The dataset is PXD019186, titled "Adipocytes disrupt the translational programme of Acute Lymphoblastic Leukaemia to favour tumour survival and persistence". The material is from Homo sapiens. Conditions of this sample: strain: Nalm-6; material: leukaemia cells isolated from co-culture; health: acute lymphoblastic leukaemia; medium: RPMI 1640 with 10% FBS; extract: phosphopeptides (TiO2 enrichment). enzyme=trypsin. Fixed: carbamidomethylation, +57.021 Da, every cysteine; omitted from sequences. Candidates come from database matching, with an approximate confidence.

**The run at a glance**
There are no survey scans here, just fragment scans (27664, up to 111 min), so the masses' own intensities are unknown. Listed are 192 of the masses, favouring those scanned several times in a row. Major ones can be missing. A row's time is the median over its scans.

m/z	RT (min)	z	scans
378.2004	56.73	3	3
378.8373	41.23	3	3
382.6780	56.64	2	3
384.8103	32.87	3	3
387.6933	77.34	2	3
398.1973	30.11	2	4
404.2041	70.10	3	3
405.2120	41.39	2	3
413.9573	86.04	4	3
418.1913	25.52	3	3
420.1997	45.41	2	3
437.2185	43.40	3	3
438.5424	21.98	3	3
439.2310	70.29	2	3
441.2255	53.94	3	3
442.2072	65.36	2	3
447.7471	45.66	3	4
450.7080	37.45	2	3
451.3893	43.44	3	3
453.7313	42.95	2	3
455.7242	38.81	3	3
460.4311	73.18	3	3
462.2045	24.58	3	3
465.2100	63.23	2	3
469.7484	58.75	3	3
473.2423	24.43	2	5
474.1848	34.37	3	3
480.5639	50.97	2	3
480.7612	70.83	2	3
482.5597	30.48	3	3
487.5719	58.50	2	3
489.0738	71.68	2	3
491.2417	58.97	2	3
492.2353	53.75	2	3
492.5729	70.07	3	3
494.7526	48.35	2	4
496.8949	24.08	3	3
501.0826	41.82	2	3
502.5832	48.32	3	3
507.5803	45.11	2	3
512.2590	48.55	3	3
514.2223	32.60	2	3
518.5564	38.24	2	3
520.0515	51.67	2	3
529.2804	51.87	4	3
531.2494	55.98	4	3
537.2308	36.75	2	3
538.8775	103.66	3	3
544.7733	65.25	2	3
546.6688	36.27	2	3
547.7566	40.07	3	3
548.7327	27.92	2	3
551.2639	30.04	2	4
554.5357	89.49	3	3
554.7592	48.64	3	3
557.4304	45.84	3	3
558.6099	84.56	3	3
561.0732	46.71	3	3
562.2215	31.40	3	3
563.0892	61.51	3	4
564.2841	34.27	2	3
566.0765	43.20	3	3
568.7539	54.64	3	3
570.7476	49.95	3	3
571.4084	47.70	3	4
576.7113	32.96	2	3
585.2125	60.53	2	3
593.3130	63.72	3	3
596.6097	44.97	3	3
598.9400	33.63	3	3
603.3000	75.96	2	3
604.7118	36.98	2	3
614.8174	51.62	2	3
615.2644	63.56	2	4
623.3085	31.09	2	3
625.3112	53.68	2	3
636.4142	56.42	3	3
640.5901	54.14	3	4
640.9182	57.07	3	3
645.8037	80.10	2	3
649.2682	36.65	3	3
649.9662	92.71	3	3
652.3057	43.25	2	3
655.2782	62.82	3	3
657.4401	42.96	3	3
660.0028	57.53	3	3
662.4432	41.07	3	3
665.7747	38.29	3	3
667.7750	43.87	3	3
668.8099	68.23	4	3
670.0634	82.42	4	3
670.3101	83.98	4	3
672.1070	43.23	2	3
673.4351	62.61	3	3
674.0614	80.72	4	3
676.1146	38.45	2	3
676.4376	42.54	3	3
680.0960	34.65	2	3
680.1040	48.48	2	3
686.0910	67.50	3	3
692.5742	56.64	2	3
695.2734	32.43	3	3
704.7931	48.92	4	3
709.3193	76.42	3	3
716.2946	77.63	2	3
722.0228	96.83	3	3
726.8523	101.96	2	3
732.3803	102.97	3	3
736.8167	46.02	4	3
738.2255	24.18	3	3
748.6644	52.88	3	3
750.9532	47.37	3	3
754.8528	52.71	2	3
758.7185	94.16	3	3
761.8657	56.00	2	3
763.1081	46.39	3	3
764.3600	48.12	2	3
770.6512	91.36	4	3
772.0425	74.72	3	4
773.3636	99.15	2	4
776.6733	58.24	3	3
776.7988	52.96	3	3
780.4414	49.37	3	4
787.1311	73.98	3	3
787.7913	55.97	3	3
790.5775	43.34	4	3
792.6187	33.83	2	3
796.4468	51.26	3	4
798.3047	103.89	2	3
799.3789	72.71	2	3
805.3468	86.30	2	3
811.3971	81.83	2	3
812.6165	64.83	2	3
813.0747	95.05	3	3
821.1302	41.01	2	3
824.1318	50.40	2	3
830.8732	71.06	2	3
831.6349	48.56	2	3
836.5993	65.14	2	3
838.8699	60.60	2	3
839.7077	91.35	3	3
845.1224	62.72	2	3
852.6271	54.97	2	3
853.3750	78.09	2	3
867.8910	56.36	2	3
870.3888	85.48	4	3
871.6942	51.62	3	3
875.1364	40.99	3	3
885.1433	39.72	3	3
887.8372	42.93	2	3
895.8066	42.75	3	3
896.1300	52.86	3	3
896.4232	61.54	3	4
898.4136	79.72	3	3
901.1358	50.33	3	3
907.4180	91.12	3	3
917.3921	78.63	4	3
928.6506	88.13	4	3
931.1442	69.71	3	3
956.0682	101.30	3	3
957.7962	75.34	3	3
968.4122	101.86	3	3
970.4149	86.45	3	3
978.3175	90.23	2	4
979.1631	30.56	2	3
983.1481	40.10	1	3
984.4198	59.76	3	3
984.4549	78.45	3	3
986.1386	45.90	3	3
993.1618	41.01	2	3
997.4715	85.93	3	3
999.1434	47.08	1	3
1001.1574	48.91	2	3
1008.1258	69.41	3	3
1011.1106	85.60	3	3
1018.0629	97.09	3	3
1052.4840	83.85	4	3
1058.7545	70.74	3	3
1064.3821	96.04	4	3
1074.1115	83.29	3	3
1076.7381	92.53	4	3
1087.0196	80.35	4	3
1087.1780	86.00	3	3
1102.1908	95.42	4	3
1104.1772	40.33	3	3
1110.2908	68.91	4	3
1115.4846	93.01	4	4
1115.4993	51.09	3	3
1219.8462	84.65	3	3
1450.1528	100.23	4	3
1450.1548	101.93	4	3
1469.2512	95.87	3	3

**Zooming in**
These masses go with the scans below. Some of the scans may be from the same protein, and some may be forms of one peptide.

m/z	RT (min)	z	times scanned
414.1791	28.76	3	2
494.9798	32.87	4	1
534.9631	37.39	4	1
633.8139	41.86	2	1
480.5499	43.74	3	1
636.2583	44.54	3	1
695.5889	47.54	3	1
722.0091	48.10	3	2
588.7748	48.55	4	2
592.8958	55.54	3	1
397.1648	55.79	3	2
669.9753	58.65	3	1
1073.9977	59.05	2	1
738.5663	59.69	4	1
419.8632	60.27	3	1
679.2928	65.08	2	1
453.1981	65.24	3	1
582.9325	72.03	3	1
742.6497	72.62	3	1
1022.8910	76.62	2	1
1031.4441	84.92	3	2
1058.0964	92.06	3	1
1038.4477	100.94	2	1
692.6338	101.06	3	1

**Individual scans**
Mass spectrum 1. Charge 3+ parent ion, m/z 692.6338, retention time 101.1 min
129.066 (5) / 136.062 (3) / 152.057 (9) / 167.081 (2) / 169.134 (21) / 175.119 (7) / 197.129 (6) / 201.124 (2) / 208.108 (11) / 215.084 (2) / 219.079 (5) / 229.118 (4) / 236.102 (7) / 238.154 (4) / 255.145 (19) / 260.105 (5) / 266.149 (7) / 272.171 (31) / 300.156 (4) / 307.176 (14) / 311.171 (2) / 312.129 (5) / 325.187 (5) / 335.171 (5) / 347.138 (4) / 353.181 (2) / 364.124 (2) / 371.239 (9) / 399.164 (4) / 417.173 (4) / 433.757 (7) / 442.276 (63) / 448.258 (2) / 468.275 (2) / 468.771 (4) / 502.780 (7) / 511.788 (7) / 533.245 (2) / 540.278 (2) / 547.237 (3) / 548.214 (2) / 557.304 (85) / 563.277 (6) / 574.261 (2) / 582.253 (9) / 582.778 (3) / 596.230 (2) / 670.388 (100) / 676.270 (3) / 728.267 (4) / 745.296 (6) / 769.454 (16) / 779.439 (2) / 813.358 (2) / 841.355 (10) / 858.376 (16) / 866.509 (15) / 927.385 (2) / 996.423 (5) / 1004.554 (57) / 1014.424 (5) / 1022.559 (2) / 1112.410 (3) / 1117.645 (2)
Best candidate: AGMSSNQS[+79.9663]ISS[+79.9663]PVLDAVPR (90%) or AGMSSNQS[+79.9663]IS[+79.9663]SPVLDAVPR (5%)
The peaks do not settle the modification site.
Annotated peaks for the leading candidate:
129.066  b2
169.134  int(PV-CO)
175.119  y1
197.129  int(PV)
201.124  int(IS)
219.079  int(MS)
229.118  int(LD)
255.145  y2-NH3
260.105  b3
272.171  y2
300.156  int(LDA)
347.138  b4
364.124  int(S[+79.9663]PV)
371.239  y3
417.173  int(SSNQ)
433.757  y8 2+
442.276  y4
511.788  y10-H3PO4 2+
540.278  y5-NH3
548.214  b6
557.304  y5
670.388  y6
676.270  b7
745.296  b8-H3PO4
769.454  y7
813.358  y14-NH3 2+
858.376  b9-H3PO4
866.509  y8
1022.559  y10-H3PO4
1112.410  b11-H3PO4

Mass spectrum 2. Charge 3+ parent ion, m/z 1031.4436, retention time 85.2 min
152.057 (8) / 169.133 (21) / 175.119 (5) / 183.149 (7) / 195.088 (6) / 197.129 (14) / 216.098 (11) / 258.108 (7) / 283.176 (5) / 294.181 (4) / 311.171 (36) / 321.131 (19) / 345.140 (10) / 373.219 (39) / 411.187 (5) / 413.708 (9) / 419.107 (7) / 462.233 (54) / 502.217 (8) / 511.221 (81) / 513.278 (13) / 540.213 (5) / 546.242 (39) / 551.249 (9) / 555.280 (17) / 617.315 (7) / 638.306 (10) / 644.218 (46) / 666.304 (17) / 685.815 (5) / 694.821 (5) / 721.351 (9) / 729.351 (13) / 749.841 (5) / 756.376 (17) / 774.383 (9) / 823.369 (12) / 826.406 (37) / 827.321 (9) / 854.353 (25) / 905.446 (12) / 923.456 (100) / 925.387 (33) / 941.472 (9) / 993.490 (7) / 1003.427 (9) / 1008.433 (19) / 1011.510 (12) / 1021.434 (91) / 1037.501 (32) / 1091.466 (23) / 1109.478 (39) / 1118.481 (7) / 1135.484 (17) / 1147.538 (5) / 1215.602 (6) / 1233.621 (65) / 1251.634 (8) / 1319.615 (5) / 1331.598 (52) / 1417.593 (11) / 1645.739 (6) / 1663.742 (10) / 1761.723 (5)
Best candidate: HGGS[+79.9663]PQPLATT[+79.9663]PLSQEPVNPPSEAS[+79.9663]PTR (60%) or HGGS[+79.9663]PQPLAT[+79.9663]TPLSQEPVNPPSEAS[+79.9663]PTR (30%)
The peaks do not settle the modification site.
Annotated peaks for the leading candidate:
169.133  int(PV-CO)
175.119  y1
195.088  b2
197.129  int(PV)
216.098  int(SQ)
258.108  int(QE)
311.171  int(PVN)
321.131  b4-H3PO4
345.140  int(SQE)
373.219  y3
411.187  int(PPSE)
413.708  y8-H3PO4 2+
419.107  b4
462.233  y9-H3PO4 2+
502.217  y9-H2O 2+
511.221  y9 2+
513.278  y5-H3PO4
540.213  y4
546.242  b6-H3PO4
555.280  int(PLSQE)
617.315  y12-H3PO4 2+
644.218  b6
666.304  y12 2+
729.351  y7-H3PO4
756.376  b8-H3PO4
826.406  y8-H3PO4
854.353  b8
923.456  y9-H3PO4
925.387  b9
1003.427  y9-H2O
1008.433  b10-H2O
1021.434  y9
1037.501  y10-H3PO4
1109.478  b11-H3PO4
1135.484  y10
1233.621  y12-H3PO4
1319.615  b13-H3PO4
1331.598  y12
1417.593  b13
1663.742  b16-H3PO4
1761.723  b16

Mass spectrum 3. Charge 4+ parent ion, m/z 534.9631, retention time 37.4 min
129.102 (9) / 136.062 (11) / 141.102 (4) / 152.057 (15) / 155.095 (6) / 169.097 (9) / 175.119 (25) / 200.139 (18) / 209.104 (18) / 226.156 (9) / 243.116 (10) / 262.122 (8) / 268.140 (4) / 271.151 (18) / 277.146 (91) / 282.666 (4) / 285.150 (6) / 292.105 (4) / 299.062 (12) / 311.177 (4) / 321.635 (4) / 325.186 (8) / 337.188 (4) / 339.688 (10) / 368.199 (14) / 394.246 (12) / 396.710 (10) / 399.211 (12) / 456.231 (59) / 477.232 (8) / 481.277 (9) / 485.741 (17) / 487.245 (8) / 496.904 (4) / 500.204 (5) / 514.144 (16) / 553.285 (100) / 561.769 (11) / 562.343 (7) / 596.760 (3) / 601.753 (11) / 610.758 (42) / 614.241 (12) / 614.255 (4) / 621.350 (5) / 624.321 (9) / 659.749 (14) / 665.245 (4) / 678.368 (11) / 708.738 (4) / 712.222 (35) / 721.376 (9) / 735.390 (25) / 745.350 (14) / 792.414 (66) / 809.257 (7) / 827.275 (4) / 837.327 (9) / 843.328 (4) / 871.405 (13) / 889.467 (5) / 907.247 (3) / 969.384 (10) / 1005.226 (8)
Best candidate: HAS[+79.9663]SS[+79.9663]PES[+79.9663]PKPAPAPGSHR (40%) or HASS[+79.9663]S[+79.9663]PES[+79.9663]PKPAPAPGSHR (40%) or HAS[+79.9663]S[+79.9663]SPES[+79.9663]PKPAPAPGSHR (10%) or HAS[+79.9663]S[+79.9663]S[+79.9663]PESPKPAPAPGSHR (10%)
The peaks do not settle the modification site.
Annotated peaks for the leading candidate:
141.102  int(PA-CO)
169.097  int(PA)
175.119  y1
209.104  b2
226.156  int(PK)
268.140  y5-H2O 2+
277.146  y5 2+
337.188  int(PAPA)
394.246  int(PKPA)
396.710  y8 2+
399.211  y3
456.231  y4
553.285  y5
624.321  y6
659.749  b12-H3PO4 2+
708.738  b12 2+
721.376  y7
745.350  y14-H2O 2+
792.414  y8
889.467  y9
1005.226  b8-H2O

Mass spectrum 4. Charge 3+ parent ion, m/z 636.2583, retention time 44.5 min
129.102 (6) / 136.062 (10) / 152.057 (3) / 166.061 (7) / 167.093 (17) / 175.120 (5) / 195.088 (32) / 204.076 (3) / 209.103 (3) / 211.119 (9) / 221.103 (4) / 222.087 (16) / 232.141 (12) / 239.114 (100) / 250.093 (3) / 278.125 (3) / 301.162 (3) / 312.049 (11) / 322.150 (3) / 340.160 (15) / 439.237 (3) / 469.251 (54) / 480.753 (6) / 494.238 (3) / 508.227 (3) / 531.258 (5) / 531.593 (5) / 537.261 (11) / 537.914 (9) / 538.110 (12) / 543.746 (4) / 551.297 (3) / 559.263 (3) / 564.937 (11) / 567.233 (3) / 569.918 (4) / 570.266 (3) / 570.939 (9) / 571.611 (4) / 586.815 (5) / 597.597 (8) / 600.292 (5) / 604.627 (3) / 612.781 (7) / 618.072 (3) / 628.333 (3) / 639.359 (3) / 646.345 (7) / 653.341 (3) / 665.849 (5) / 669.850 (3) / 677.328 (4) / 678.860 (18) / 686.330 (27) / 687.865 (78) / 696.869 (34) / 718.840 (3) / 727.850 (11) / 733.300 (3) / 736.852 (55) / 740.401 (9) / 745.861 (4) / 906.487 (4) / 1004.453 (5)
Best candidate: THTT[+79.9663]ALAGRS[+79.9663]PSPAS[+79.9663]GR (50%) or THTT[+79.9663]ALAGRSPS[+79.9663]PAS[+79.9663]GR (15%) or THTTALAGRS[+79.9663]PS[+79.9663]PAS[+79.9663]GR (15%) or THT[+79.9663]TALAGRS[+79.9663]PSPAS[+79.9663]GR (10%)
The peaks do not settle the modification site.
Annotated peaks for the leading candidate:
175.120  y1
211.119  a2
221.103  b2-H2O
232.141  y2
239.114  b2
301.162  y3-H3PO4
322.150  b3-H2O
340.160  b3
469.251  y5-H3PO4
494.238  b5-H3PO4
567.233  y5
653.341  y7-H3PO4
733.300  y7-H2O

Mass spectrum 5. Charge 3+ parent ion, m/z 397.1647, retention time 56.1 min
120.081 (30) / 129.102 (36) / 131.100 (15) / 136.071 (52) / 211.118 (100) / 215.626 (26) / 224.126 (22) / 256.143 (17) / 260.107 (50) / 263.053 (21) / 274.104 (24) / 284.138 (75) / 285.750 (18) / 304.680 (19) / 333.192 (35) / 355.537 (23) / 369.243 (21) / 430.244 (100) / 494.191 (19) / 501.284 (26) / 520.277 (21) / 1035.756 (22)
Best candidate: S[+79.9663]RTS[+79.9663]PAPWK (50%) or SRT[+79.9663]S[+79.9663]PAPWK (35%) or S[+79.9663]RT[+79.9663]SPAPWK (5%)
The peaks do not settle the modification site.
Annotated peaks for the leading candidate:
129.102  y1-H2O
215.626  y3 2+
333.192  y2
430.244  y3
501.284  y4

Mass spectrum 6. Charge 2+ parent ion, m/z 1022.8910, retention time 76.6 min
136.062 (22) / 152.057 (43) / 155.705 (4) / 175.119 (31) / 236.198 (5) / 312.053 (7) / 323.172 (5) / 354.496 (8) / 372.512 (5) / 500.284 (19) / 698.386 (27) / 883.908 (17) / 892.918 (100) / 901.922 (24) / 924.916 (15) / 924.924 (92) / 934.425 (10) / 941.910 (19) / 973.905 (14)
Best candidate: M[+15.9949]S[+79.9663]CFSRPSMS[+79.9663]PTPLDR (15%) or M[+15.9949]SCFS[+79.9663]RPSMS[+79.9663]PTPLDR (15%) or M[+15.9949]SCFSRPS[+79.9663]MS[+79.9663]PTPLDR (15%)
The peaks do not settle the modification site.
Annotated peaks for the leading candidate:
175.119  y1
500.284  y4
698.386  y6
973.905  p-H3PO4 2+

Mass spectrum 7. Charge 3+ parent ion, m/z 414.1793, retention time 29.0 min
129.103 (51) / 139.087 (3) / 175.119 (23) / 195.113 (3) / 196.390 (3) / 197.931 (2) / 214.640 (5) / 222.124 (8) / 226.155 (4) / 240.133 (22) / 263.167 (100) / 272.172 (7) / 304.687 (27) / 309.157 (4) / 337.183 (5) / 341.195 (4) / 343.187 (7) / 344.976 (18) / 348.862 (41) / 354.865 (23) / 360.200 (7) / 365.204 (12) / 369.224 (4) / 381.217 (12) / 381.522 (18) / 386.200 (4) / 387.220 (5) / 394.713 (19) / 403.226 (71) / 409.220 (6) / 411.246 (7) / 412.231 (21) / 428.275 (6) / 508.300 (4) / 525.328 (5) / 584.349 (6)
Best candidate: [-17.0265]-QKS[+79.9663]QT[+79.9663]PPRR (99%)
Annotated peaks:
175.119  y1
195.113  int(PP)
214.640  y3 2+
222.124  b2-H2O
240.133  b2
263.167  y4 2+
304.687  y5-H3PO4 2+
309.157  b3-H3PO4
381.522  p-H3PO4 3+
411.246  y3-NH3
428.275  y3
508.300  y4-NH3
525.328  y4

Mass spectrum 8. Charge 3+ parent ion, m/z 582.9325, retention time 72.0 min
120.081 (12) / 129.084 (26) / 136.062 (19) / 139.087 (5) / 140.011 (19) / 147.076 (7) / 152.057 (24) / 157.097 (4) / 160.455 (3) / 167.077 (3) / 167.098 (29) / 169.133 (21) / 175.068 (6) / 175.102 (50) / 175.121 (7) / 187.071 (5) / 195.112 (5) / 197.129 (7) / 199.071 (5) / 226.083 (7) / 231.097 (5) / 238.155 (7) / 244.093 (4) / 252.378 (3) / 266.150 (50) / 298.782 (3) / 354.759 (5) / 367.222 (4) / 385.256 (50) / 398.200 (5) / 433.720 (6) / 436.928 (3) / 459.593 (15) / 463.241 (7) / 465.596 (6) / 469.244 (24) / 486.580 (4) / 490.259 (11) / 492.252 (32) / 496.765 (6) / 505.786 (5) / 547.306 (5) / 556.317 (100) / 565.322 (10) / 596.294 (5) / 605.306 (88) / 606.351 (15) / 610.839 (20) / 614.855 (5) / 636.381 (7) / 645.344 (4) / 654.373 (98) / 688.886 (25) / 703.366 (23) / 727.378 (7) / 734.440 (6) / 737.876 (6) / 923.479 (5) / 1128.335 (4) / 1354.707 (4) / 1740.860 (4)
Best candidate: SSS[+79.9663]PVTELASRS[+79.9663]PIR (80%) or SSS[+79.9663]PVTELAS[+79.9663]RSPIR (15%)
The peaks do not settle the modification site.
Annotated peaks for the leading candidate:
147.076  a2
169.133  int(PV-CO)
175.068  b2
175.121  y1
197.129  int(PV)
231.097  int(TE)
244.093  b3-H3PO4
385.256  y3
398.200  y6 2+
433.720  y7 2+
469.244  y12 3+
490.259  y8 2+
505.786  y9-H3PO4 2+
556.317  y10-H3PO4 2+
596.294  y10-H2O 2+
605.306  y10 2+
654.373  y12-H3PO4 2+
703.366  y12 2+
737.876  y13-H3PO4 2+

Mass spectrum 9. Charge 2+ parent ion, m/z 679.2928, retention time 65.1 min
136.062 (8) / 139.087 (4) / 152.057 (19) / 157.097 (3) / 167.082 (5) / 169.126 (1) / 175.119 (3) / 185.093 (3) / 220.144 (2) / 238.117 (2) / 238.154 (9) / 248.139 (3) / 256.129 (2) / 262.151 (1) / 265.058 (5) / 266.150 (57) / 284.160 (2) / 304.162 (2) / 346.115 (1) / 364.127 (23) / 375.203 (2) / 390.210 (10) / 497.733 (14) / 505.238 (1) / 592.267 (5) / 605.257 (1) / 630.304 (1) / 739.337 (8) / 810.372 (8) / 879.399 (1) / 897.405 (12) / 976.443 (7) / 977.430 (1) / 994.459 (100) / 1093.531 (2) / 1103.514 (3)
Best candidate: S[+79.9663]PVPSAFSDQSR (99%)
Annotated peaks:
157.097  int(PS-CO)
167.082  b2-H3PO4
175.119  y1
185.093  int(PS)
238.117  int(PSA-H2O)
256.129  int(PSA)
262.151  y2
265.058  b2
266.150  b3-H3PO4
284.160  int(VPS)
346.115  b3-H2O
364.127  b3
390.210  y3
497.733  y9 2+
505.238  y4
592.267  y5
605.257  int(PSAFSD)
630.304  p-H3PO4 2+
739.337  y6
810.372  y7
879.399  y8-H2O
897.405  y8
976.443  y9-H2O
977.430  y9-NH3
994.459  y9
1093.531  y10

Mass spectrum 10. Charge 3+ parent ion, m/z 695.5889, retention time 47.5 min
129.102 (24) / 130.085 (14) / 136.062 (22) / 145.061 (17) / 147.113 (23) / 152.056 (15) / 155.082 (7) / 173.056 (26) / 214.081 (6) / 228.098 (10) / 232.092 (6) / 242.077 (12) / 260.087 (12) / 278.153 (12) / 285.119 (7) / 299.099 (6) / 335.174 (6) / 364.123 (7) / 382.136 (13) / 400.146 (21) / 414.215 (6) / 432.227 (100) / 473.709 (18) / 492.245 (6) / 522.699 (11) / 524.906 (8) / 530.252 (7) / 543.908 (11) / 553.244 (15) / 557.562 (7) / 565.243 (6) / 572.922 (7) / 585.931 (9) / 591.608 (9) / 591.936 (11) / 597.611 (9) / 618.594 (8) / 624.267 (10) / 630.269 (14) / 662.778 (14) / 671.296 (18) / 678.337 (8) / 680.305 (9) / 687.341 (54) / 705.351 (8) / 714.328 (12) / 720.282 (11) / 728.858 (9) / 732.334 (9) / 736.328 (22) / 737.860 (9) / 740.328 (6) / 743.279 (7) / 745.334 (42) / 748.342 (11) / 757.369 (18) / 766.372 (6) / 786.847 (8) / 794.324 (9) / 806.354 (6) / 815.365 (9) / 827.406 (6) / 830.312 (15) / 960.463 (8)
Best candidate: DGSGT[+79.9663]PSRHS[+79.9663]LSGSS[+79.9663]PGMK (50%) or DGS[+79.9663]GTPSRHS[+79.9663]LSGSS[+79.9663]PGMK (15%) or DGSGT[+79.9663]PS[+79.9663]RHSLSGSS[+79.9663]PGMK (10%) or DGSGT[+79.9663]PSRHS[+79.9663]LSGS[+79.9663]SPGMK (10%)
The peaks do not settle the modification site.
Annotated peaks for the leading candidate:
129.102  y1-H2O
130.085  y1-NH3
145.061  a2
147.113  y1
155.082  int(PG)
173.056  b2
232.092  a3
242.077  b3-H2O
260.087  b3
278.153  y2
299.099  b4-H2O
335.174  y3
400.146  b5-H3PO4
414.215  y4-H2O
432.227  y4
522.699  b10-H3PO4 2+
732.334  y8-H3PO4
740.328  b8-H3PO4
743.279  y7
745.334  y14-H3PO4 2+
794.324  y14 2+
830.312  y8

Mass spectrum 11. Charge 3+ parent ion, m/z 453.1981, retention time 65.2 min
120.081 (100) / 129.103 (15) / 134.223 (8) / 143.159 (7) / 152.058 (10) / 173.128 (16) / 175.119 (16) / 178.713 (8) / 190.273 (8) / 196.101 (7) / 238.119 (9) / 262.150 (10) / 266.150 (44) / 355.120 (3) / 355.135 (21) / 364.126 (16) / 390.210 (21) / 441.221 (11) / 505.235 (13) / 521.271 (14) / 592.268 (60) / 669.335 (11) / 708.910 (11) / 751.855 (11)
Same neutral mass as scan 9, in a different charge state and at about the same time. Shared peaks include scan 9's b3, y1, y2, y3, y4 and y5.
Best candidate: S[+79.9663]PVPSAFSDQSR (99%)
Annotated peaks:
120.081  F immonium
175.119  y1
262.150  y2
266.150  b3-H3PO4
364.126  b3
390.210  y3
505.235  y4
521.271  b6-H3PO4
592.268  y5

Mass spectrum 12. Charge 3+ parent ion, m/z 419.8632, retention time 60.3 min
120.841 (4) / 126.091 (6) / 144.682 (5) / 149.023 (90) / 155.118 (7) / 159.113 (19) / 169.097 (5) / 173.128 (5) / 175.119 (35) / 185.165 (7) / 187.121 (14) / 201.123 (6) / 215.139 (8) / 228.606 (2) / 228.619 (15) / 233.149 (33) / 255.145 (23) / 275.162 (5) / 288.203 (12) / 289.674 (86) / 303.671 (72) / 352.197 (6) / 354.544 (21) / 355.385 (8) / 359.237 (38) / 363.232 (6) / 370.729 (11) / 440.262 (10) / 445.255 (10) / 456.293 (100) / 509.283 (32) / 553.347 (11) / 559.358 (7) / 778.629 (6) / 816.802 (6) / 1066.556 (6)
Best candidate: SLT[+79.9663]RS[+79.9663]PPAIR (65%) or S[+79.9663]LTRS[+79.9663]PPAIR (30%) or S[+79.9663]LT[+79.9663]RSPPAIR (5%)
The peaks do not settle the modification site.
Annotated peaks for the leading candidate:
173.128  a2
175.119  y1
201.123  b2
288.203  y2
359.237  y3
440.262  b4-H3PO4
456.293  y4
553.347  y5

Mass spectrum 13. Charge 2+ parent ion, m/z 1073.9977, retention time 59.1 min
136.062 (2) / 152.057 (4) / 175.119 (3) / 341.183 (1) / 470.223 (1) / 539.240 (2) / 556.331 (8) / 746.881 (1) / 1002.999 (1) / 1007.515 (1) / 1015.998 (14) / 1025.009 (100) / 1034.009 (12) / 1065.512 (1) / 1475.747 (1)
Best candidate: [-17.0265]-QGSITSPQANEQSVT[+79.9663]PQRR (40%) or [-17.0265]-QGSITSPQANEQS[+79.9663]VTPQRR (15%) or [-17.0265]-QGSITS[+79.9663]PQANEQSVTPQRR (5%)
The peaks do not settle the modification site.
Annotated peaks for the leading candidate:
175.119  y1
470.223  b5
539.240  b6-H2O
556.331  y4
746.881  y13-H3PO4 2+
1025.009  p-H3PO4 2+

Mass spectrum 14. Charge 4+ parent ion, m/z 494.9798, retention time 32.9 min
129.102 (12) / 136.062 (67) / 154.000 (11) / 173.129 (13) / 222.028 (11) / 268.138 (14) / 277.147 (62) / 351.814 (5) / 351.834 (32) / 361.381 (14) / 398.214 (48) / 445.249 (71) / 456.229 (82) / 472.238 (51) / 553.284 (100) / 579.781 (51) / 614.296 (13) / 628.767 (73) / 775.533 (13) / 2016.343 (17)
Best candidate: HASSSPES[+79.9663]PKPAPAPGSHR (25%) or HASSS[+79.9663]PESPKPAPAPGSHR (25%) or HAS[+79.9663]SSPESPKPAPAPGSHR (5%)
The peaks do not settle the modification site.
Annotated peaks for the leading candidate:
268.138  a3
277.147  y5 2+
456.229  y4
553.284  y5
579.781  b12-H3PO4 2+
628.767  b12 2+

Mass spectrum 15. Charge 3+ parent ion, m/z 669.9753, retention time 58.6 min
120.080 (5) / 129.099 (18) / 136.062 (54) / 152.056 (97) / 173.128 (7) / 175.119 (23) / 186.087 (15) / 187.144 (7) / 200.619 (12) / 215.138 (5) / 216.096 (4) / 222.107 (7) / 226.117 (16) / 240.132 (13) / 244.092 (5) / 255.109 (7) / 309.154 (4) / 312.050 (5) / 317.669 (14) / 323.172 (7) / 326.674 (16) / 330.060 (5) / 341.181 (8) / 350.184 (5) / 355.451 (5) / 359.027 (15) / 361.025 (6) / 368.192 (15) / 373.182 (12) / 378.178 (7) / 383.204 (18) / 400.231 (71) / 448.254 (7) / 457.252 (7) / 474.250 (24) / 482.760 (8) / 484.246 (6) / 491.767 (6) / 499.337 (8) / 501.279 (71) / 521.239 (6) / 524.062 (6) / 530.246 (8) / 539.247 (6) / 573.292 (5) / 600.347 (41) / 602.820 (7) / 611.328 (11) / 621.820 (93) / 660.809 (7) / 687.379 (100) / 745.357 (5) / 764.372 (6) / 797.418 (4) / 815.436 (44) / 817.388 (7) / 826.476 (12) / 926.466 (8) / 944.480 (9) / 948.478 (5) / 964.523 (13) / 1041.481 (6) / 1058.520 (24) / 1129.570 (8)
Best candidate: QGSITS[+79.9663]PQANEQSVTPQR (65%) or QGS[+79.9663]ITSPQANEQSVTPQR (20%) or QGSIT[+79.9663]SPQANEQSVTPQR (10%)
The peaks do not settle the modification site.
Annotated peaks for the leading candidate:
175.119  y1
186.087  b2
187.144  int(IT-CO)
200.619  y3 2+
215.138  int(IT)
216.096  int(QS)
226.117  int(PQ)
244.092  int(NE)
255.109  b3-H2O
368.192  b4-H2O
383.204  y3-NH3
400.231  y3
501.279  y4
600.347  y5
687.379  y6
815.436  y7
926.466  y8-H2O
944.480  y8
1058.520  y9
1129.570  y10

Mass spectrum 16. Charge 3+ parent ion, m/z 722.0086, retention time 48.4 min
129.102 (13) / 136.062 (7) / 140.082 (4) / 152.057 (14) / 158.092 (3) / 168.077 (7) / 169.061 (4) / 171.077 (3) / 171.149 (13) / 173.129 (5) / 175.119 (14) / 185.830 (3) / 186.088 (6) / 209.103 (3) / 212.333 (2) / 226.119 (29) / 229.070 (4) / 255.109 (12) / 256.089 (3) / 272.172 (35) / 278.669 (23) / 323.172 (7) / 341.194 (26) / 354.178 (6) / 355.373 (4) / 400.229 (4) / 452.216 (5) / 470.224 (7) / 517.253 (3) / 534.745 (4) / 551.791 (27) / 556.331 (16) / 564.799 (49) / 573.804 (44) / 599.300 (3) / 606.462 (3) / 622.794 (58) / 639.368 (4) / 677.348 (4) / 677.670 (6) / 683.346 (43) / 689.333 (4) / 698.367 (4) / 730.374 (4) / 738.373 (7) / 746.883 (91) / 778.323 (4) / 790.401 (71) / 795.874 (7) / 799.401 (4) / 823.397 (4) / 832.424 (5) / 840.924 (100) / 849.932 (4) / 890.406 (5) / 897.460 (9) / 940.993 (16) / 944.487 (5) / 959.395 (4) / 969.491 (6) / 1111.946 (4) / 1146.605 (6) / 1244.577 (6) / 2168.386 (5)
Best candidate: QGSITSPQANEQSVT[+79.9663]PQRR (90%) or QGSITSPQANEQS[+79.9663]VTPQRR (5%)
The peaks do not settle the modification site.
Annotated peaks for the leading candidate:
158.092  a2
168.077  b2-H2O
169.061  b2-NH3
175.119  y1
186.088  b2
226.119  int(PQ)
255.109  b3-H2O
256.089  b3-NH3
278.669  y4 2+
470.224  b5-NH3
517.253  y8-H2O 2+
556.331  y4
639.368  y5-H3PO4
698.367  y12-H3PO4 2+
746.883  y13-H3PO4 2+
790.401  y14-H3PO4 2+
795.874  y13 2+
799.401  b8
840.924  y15-H3PO4 2+
897.460  y16-H3PO4 2+
940.993  y17-H3PO4 2+
969.491  y18-H3PO4 2+

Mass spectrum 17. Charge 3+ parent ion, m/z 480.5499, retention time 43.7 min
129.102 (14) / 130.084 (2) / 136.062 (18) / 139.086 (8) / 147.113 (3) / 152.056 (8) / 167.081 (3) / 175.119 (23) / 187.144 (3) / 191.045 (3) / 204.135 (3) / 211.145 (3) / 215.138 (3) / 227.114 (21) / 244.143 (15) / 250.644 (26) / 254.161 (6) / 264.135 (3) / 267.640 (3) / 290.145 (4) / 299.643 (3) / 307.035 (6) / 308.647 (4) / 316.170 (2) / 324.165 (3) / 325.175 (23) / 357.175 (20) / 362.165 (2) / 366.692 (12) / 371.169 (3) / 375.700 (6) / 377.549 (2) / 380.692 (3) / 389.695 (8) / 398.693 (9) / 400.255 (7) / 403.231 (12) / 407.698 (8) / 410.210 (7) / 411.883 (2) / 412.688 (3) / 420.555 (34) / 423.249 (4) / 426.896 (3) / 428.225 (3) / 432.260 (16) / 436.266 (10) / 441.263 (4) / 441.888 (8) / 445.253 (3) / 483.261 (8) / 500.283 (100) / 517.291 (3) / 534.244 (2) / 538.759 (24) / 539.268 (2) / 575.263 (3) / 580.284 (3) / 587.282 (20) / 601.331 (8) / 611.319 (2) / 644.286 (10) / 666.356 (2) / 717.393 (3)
Best candidate: SRPSM[+15.9949]S[+79.9663]PTPLDR (99%)
Annotated peaks:
175.119  y1
211.145  int(PL)
227.114  b2-NH3
244.143  b2
250.644  y4 2+
254.161  int(RP)
290.145  y2
324.165  b3-NH3
371.169  b7-H3PO4 2+
403.231  y3
428.225  b4
483.261  y4-NH3
500.283  y4
575.263  b5
601.331  y5
644.286  b6-H3PO4

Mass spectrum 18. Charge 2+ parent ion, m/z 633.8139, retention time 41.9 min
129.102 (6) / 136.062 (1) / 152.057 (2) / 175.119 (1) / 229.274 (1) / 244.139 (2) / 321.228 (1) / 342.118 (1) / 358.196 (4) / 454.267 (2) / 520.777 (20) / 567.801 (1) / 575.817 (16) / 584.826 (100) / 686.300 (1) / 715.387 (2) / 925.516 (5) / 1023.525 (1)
Best candidate: KPIDSLRDS[+79.9663]R (90%)
Annotated peaks:
175.119  y1
244.139  y2-H3PO4
321.228  b3-H2O
342.118  y2
358.196  y6-H3PO4 2+
454.267  b4
520.777  y9-H3PO4 2+
584.826  p-H3PO4 2+
715.387  y6-H3PO4
925.516  b8

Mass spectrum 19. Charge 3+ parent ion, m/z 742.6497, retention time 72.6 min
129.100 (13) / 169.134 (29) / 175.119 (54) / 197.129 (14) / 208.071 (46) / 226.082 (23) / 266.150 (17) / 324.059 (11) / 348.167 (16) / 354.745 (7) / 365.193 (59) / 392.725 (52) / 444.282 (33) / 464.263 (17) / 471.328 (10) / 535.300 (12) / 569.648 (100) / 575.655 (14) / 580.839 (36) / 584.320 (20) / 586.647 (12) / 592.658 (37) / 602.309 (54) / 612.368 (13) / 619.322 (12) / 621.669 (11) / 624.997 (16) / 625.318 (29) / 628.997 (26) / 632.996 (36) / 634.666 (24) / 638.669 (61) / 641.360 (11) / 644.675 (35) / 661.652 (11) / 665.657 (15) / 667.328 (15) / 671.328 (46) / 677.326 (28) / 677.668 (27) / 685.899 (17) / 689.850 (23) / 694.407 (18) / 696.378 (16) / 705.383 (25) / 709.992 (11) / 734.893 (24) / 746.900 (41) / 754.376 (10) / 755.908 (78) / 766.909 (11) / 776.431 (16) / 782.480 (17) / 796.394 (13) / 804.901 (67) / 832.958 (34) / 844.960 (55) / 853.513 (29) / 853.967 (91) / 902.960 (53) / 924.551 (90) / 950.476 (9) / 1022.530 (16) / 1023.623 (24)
Best candidate: S[+79.9663]SS[+79.9663]PVTELASRS[+79.9663]PIRQDR (55%) or SS[+79.9663]S[+79.9663]PVTELASRS[+79.9663]PIRQDR (20%) or S[+79.9663]SS[+79.9663]PVTELAS[+79.9663]RSPIRQDR (5%) or S[+79.9663]S[+79.9663]SPVTELASRS[+79.9663]PIRQDR (5%)
The peaks do not settle the modification site.
Annotated peaks for the leading candidate:
175.119  y1
324.059  b3-H3PO4
392.725  y6 2+
584.320  y10-H3PO4 2+
602.309  y15 3+
689.850  y11 2+
705.383  y12-H3PO4 2+
709.992  p-H3PO4 3+
754.376  y12 2+
755.908  y13-H3PO4 2+
796.394  y13-NH3 2+
804.901  y13 2+
853.967  y15-H3PO4 2+
902.960  y15 2+

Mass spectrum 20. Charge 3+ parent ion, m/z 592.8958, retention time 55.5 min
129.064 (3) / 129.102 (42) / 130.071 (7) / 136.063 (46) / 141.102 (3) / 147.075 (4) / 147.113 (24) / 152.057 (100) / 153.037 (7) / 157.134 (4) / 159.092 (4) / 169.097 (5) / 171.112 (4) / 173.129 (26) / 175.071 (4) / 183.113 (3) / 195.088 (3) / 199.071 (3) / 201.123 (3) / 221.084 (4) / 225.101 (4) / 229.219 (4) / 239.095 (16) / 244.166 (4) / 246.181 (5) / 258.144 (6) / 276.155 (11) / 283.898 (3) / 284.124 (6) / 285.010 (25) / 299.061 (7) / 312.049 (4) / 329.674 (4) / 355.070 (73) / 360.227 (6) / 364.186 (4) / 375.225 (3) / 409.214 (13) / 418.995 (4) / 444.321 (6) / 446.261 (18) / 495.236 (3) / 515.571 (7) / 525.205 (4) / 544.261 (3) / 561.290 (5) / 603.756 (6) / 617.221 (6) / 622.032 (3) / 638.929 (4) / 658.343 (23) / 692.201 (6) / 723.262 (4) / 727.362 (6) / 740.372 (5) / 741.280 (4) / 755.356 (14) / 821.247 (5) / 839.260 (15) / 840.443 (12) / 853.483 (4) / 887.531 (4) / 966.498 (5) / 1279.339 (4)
Best candidate: SSGHS[+79.9663]SSELS[+79.9663]PDAVEK (50%) or SSGHSS[+79.9663]SELS[+79.9663]PDAVEK (25%) or SS[+79.9663]GHSSSELS[+79.9663]PDAVEK (10%) or S[+79.9663]SGHSSSELS[+79.9663]PDAVEK (5%)
The peaks do not settle the modification site.
Annotated peaks for the leading candidate:
129.102  y1-H2O
147.075  a2
147.113  y1
175.071  b2
258.144  y2-H2O
276.155  y2
284.124  int(PDA)
329.674  y6 2+
364.186  y7-H3PO4 2+
375.225  y3
446.261  y4
525.205  b6-H3PO4
544.261  y5-NH3
561.290  y5
617.221  b12-H3PO4 2+
658.343  y6
692.201  b7-H2O
727.362  y7-H3PO4
741.280  b8-H3PO4
821.247  b8-H2O
839.260  b8
840.443  y8-H3PO4

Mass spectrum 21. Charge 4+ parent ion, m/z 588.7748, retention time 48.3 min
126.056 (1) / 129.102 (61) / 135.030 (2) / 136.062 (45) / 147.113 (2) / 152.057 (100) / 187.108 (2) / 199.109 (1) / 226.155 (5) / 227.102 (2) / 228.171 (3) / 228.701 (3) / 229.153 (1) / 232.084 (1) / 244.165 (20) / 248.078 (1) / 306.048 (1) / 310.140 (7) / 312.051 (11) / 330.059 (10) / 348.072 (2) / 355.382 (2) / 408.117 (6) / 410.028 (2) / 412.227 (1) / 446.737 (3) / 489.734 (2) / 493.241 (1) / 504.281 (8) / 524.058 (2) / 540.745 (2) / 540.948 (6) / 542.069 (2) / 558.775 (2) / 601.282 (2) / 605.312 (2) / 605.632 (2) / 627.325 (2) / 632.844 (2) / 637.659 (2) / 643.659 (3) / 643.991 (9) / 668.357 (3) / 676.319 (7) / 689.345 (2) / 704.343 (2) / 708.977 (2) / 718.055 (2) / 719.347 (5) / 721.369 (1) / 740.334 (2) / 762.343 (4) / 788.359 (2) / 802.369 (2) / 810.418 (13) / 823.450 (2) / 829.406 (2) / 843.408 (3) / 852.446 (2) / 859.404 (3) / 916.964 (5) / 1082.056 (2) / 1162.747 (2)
Best candidate: VKPET[+79.9663]PPRQSHSGSIS[+79.9663]PYPK (65%) or VKPET[+79.9663]PPRQSHSGS[+79.9663]ISPYPK (10%) or VKPET[+79.9663]PPRQSHS[+79.9663]GSISPYPK (5%) or VKPET[+79.9663]PPRQS[+79.9663]HSGSISPYPK (5%)
The peaks do not settle the modification site.
Annotated peaks for the leading candidate:
129.102  y1-H2O
147.113  y1
226.155  y2-H2O
228.171  b2
244.165  y2
493.241  b8 2+
504.281  y4
708.977  y18 3+
802.369  y14-NH3 2+
810.418  y15-H3PO4 2+
859.404  y15 2+

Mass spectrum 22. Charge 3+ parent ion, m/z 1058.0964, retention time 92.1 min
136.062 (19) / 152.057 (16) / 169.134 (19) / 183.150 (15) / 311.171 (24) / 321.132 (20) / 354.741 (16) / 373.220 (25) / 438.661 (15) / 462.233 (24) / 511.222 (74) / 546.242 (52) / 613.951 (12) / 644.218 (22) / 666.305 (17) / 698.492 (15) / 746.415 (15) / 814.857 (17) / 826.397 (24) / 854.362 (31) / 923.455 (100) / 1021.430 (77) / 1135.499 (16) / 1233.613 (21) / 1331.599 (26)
Best candidate: HGGS[+79.9663]PQPLATT[+79.9663]PLS[+79.9663]QEPVNPPSEAS[+79.9663]PTR (40%) or HGGS[+79.9663]PQPLAT[+79.9663]T[+79.9663]PLSQEPVNPPSEAS[+79.9663]PTR (25%) or HGGS[+79.9663]PQPLAT[+79.9663]TPLS[+79.9663]QEPVNPPSEAS[+79.9663]PTR (10%) or HGGS[+79.9663]PQPLATT[+79.9663]PLS[+79.9663]QEPVNPPS[+79.9663]EASPTR (5%)
The peaks do not settle the modification site.
Annotated peaks for the leading candidate:
311.171  int(PVN)
321.132  b4-H3PO4
373.220  y3
462.233  y9-H3PO4 2+
511.222  y9 2+
546.242  b6-H3PO4
644.218  b6
666.305  y12 2+
826.397  y8-H3PO4
854.362  b8
923.455  y9-H3PO4
1021.430  y9
1233.613  y12-H3PO4
1331.599  y12

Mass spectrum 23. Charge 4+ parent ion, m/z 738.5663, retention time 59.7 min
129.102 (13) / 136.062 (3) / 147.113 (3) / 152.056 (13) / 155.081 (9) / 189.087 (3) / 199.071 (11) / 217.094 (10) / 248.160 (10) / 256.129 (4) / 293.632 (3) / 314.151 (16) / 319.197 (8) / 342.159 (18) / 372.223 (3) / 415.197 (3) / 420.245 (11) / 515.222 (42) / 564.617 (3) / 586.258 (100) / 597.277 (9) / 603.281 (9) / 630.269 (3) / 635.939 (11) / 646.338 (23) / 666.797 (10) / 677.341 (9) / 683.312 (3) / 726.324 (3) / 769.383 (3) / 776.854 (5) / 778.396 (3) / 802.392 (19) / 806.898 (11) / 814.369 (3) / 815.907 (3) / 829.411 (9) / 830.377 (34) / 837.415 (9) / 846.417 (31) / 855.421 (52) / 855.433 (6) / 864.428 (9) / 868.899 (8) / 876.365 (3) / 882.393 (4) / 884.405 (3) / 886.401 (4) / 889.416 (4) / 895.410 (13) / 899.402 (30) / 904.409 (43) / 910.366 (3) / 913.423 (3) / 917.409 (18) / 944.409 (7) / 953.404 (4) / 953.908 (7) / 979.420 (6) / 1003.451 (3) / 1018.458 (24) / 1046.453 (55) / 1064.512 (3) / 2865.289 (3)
Best candidate: RGEGDAPFSEPGTTS[+79.9663]TQRPSS[+79.9663]PETATK (40%) or RGEGDAPFSEPGTTSTQRPS[+79.9663]S[+79.9663]PETATK (25%) or RGEGDAPFSEPGTTST[+79.9663]QRPSS[+79.9663]PETATK (15%) or RGEGDAPFSEPGTTS[+79.9663]TQRPS[+79.9663]SPETATK (10%)
The peaks do not settle the modification site.
Annotated peaks for the leading candidate:
129.102  y1-H2O
147.113  y1
155.081  int(PG)
248.160  y2
256.129  int(PGT)
293.632  b6 2+
319.197  y3
342.159  b7 2+
420.245  y4
515.222  b5
586.258  b6
635.939  y17 3+
646.338  y6
683.312  b7
726.324  y13-H3PO4 2+
776.854  y14-H3PO4 2+
802.392  y8-H3PO4
830.377  b8
876.365  y15 2+
889.416  a9
899.402  b9-H2O
904.409  y17-H3PO4 2+
917.409  b9
953.404  y17 2+
953.908  y17 2+ iso1
979.420  y9-H2O
1018.458  a10
1046.453  b10

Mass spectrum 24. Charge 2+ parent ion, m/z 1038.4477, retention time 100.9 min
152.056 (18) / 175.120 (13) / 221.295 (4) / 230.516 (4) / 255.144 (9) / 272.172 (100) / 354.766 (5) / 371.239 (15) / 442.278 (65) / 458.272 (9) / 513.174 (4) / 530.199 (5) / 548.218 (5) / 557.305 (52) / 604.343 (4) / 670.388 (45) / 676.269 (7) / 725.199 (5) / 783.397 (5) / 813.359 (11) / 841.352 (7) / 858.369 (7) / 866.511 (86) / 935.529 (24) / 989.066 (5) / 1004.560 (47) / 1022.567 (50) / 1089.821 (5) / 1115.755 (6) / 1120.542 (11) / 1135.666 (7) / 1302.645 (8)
Same neutral mass as scan 1, at another charge and at about the same time. Recurring here: that scan's b7, y1, y2, y3, y4, y5, y6 and y8.
Best candidate: AGMSSNQS[+79.9663]ISS[+79.9663]PVLDAVPR (95%)
Annotated peaks:
175.120  y1
255.144  y2-NH3
272.172  y2
371.239  y3
442.278  y4
530.199  b6-H2O
548.218  b6
557.305  y5
670.388  y6
676.269  b7
813.359  y14-NH3 2+
858.369  b9-H3PO4
866.511  y8
935.529  y9-H3PO4
1022.567  y10-H3PO4
1120.542  y10
1302.645  y12-H3PO4

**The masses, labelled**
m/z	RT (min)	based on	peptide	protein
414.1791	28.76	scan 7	[-17.0265]-QKS[+79.9663]QT[+79.9663]PPRR	SRRM2
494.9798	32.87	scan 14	HASSSPES[+79.9663]PKPAPAPGSHR (only a guess)	SRRM2, if the peptide is right
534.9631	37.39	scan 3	HAS[+79.9663]SS[+79.9663]PES[+79.9663]PKPAPAPGSHR (site uncertain)	SRRM2
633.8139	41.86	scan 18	KPIDSLRDS[+79.9663]R	SRRM2
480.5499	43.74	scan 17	SRPSM[+15.9949]S[+79.9663]PTPLDR	SRRM2
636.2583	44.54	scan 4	THTT[+79.9663]ALAGRS[+79.9663]PSPAS[+79.9663]GR (site uncertain)	SRRM2
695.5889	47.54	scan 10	DGSGT[+79.9663]PSRHS[+79.9663]LSGSS[+79.9663]PGMK (site uncertain)	SRRM2
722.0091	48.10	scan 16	QGSITSPQANEQSVT[+79.9663]PQRR (site uncertain)	SRRM2
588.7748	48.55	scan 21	VKPET[+79.9663]PPRQSHSGSIS[+79.9663]PYPK (site uncertain)	SRRM2
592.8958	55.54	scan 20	SSGHS[+79.9663]SSELS[+79.9663]PDAVEK (site uncertain)	SRRM2
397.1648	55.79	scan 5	S[+79.9663]RTS[+79.9663]PAPWK (site uncertain)	SRRM2
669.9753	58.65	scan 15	QGSITS[+79.9663]PQANEQSVTPQR (site uncertain)	SRRM2
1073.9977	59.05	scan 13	[-17.0265]-QGSITSPQANEQSVT[+79.9663]PQRR (only a guess)	SRRM2, if the peptide is right
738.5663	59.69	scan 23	RGEGDAPFSEPGTTS[+79.9663]TQRPSS[+79.9663]PETATK (site uncertain)	SRRM2
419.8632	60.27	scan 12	SLT[+79.9663]RS[+79.9663]PPAIR (site uncertain)	SRRM2
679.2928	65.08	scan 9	S[+79.9663]PVPSAFSDQSR	SRRM2
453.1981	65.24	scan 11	S[+79.9663]PVPSAFSDQSR	SRRM2
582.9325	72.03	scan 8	SSS[+79.9663]PVTELASRS[+79.9663]PIR (site uncertain)	SRRM2
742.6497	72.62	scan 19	S[+79.9663]SS[+79.9663]PVTELASRS[+79.9663]PIRQDR (site uncertain)	SRRM2
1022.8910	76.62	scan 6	M[+15.9949]S[+79.9663]CFSRPSMS[+79.9663]PTPLDR (only a guess)	SRRM2, if the peptide is right
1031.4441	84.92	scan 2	HGGS[+79.9663]PQPLATT[+79.9663]PLSQEPVNPPSEAS[+79.9663]PTR (site uncertain)	SRRM2
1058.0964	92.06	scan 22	HGGS[+79.9663]PQPLATT[+79.9663]PLS[+79.9663]QEPVNPPSEAS[+79.9663]PTR (site uncertain)	SRRM2
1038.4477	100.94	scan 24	AGMSSNQS[+79.9663]ISS[+79.9663]PVLDAVPR	SRRM2
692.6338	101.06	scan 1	AGMSSNQS[+79.9663]ISS[+79.9663]PVLDAVPR (site uncertain)	SRRM2

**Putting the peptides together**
- Scans 1, 2, 3, 4, 5, 7, 8, 9, 10, 11, 12, 15, 16, 17, 18, 19, 20, 21, 22, 23 and 24: 18 peptides of Serine/arginine repetitive matrix protein 2 (SRRM2, Q9UQ35). These scans cover residues 286-329, 374-401, 433-451, 788-796, 852-870, 979-998, 1101-1118, 1378-1412, 1449-1467, 1854-1862, 2067-2076, 2118-2129, 2449-2460 and 2680-2689 of its 2752 residues. Scans 6, 13 and 14 may belong here too.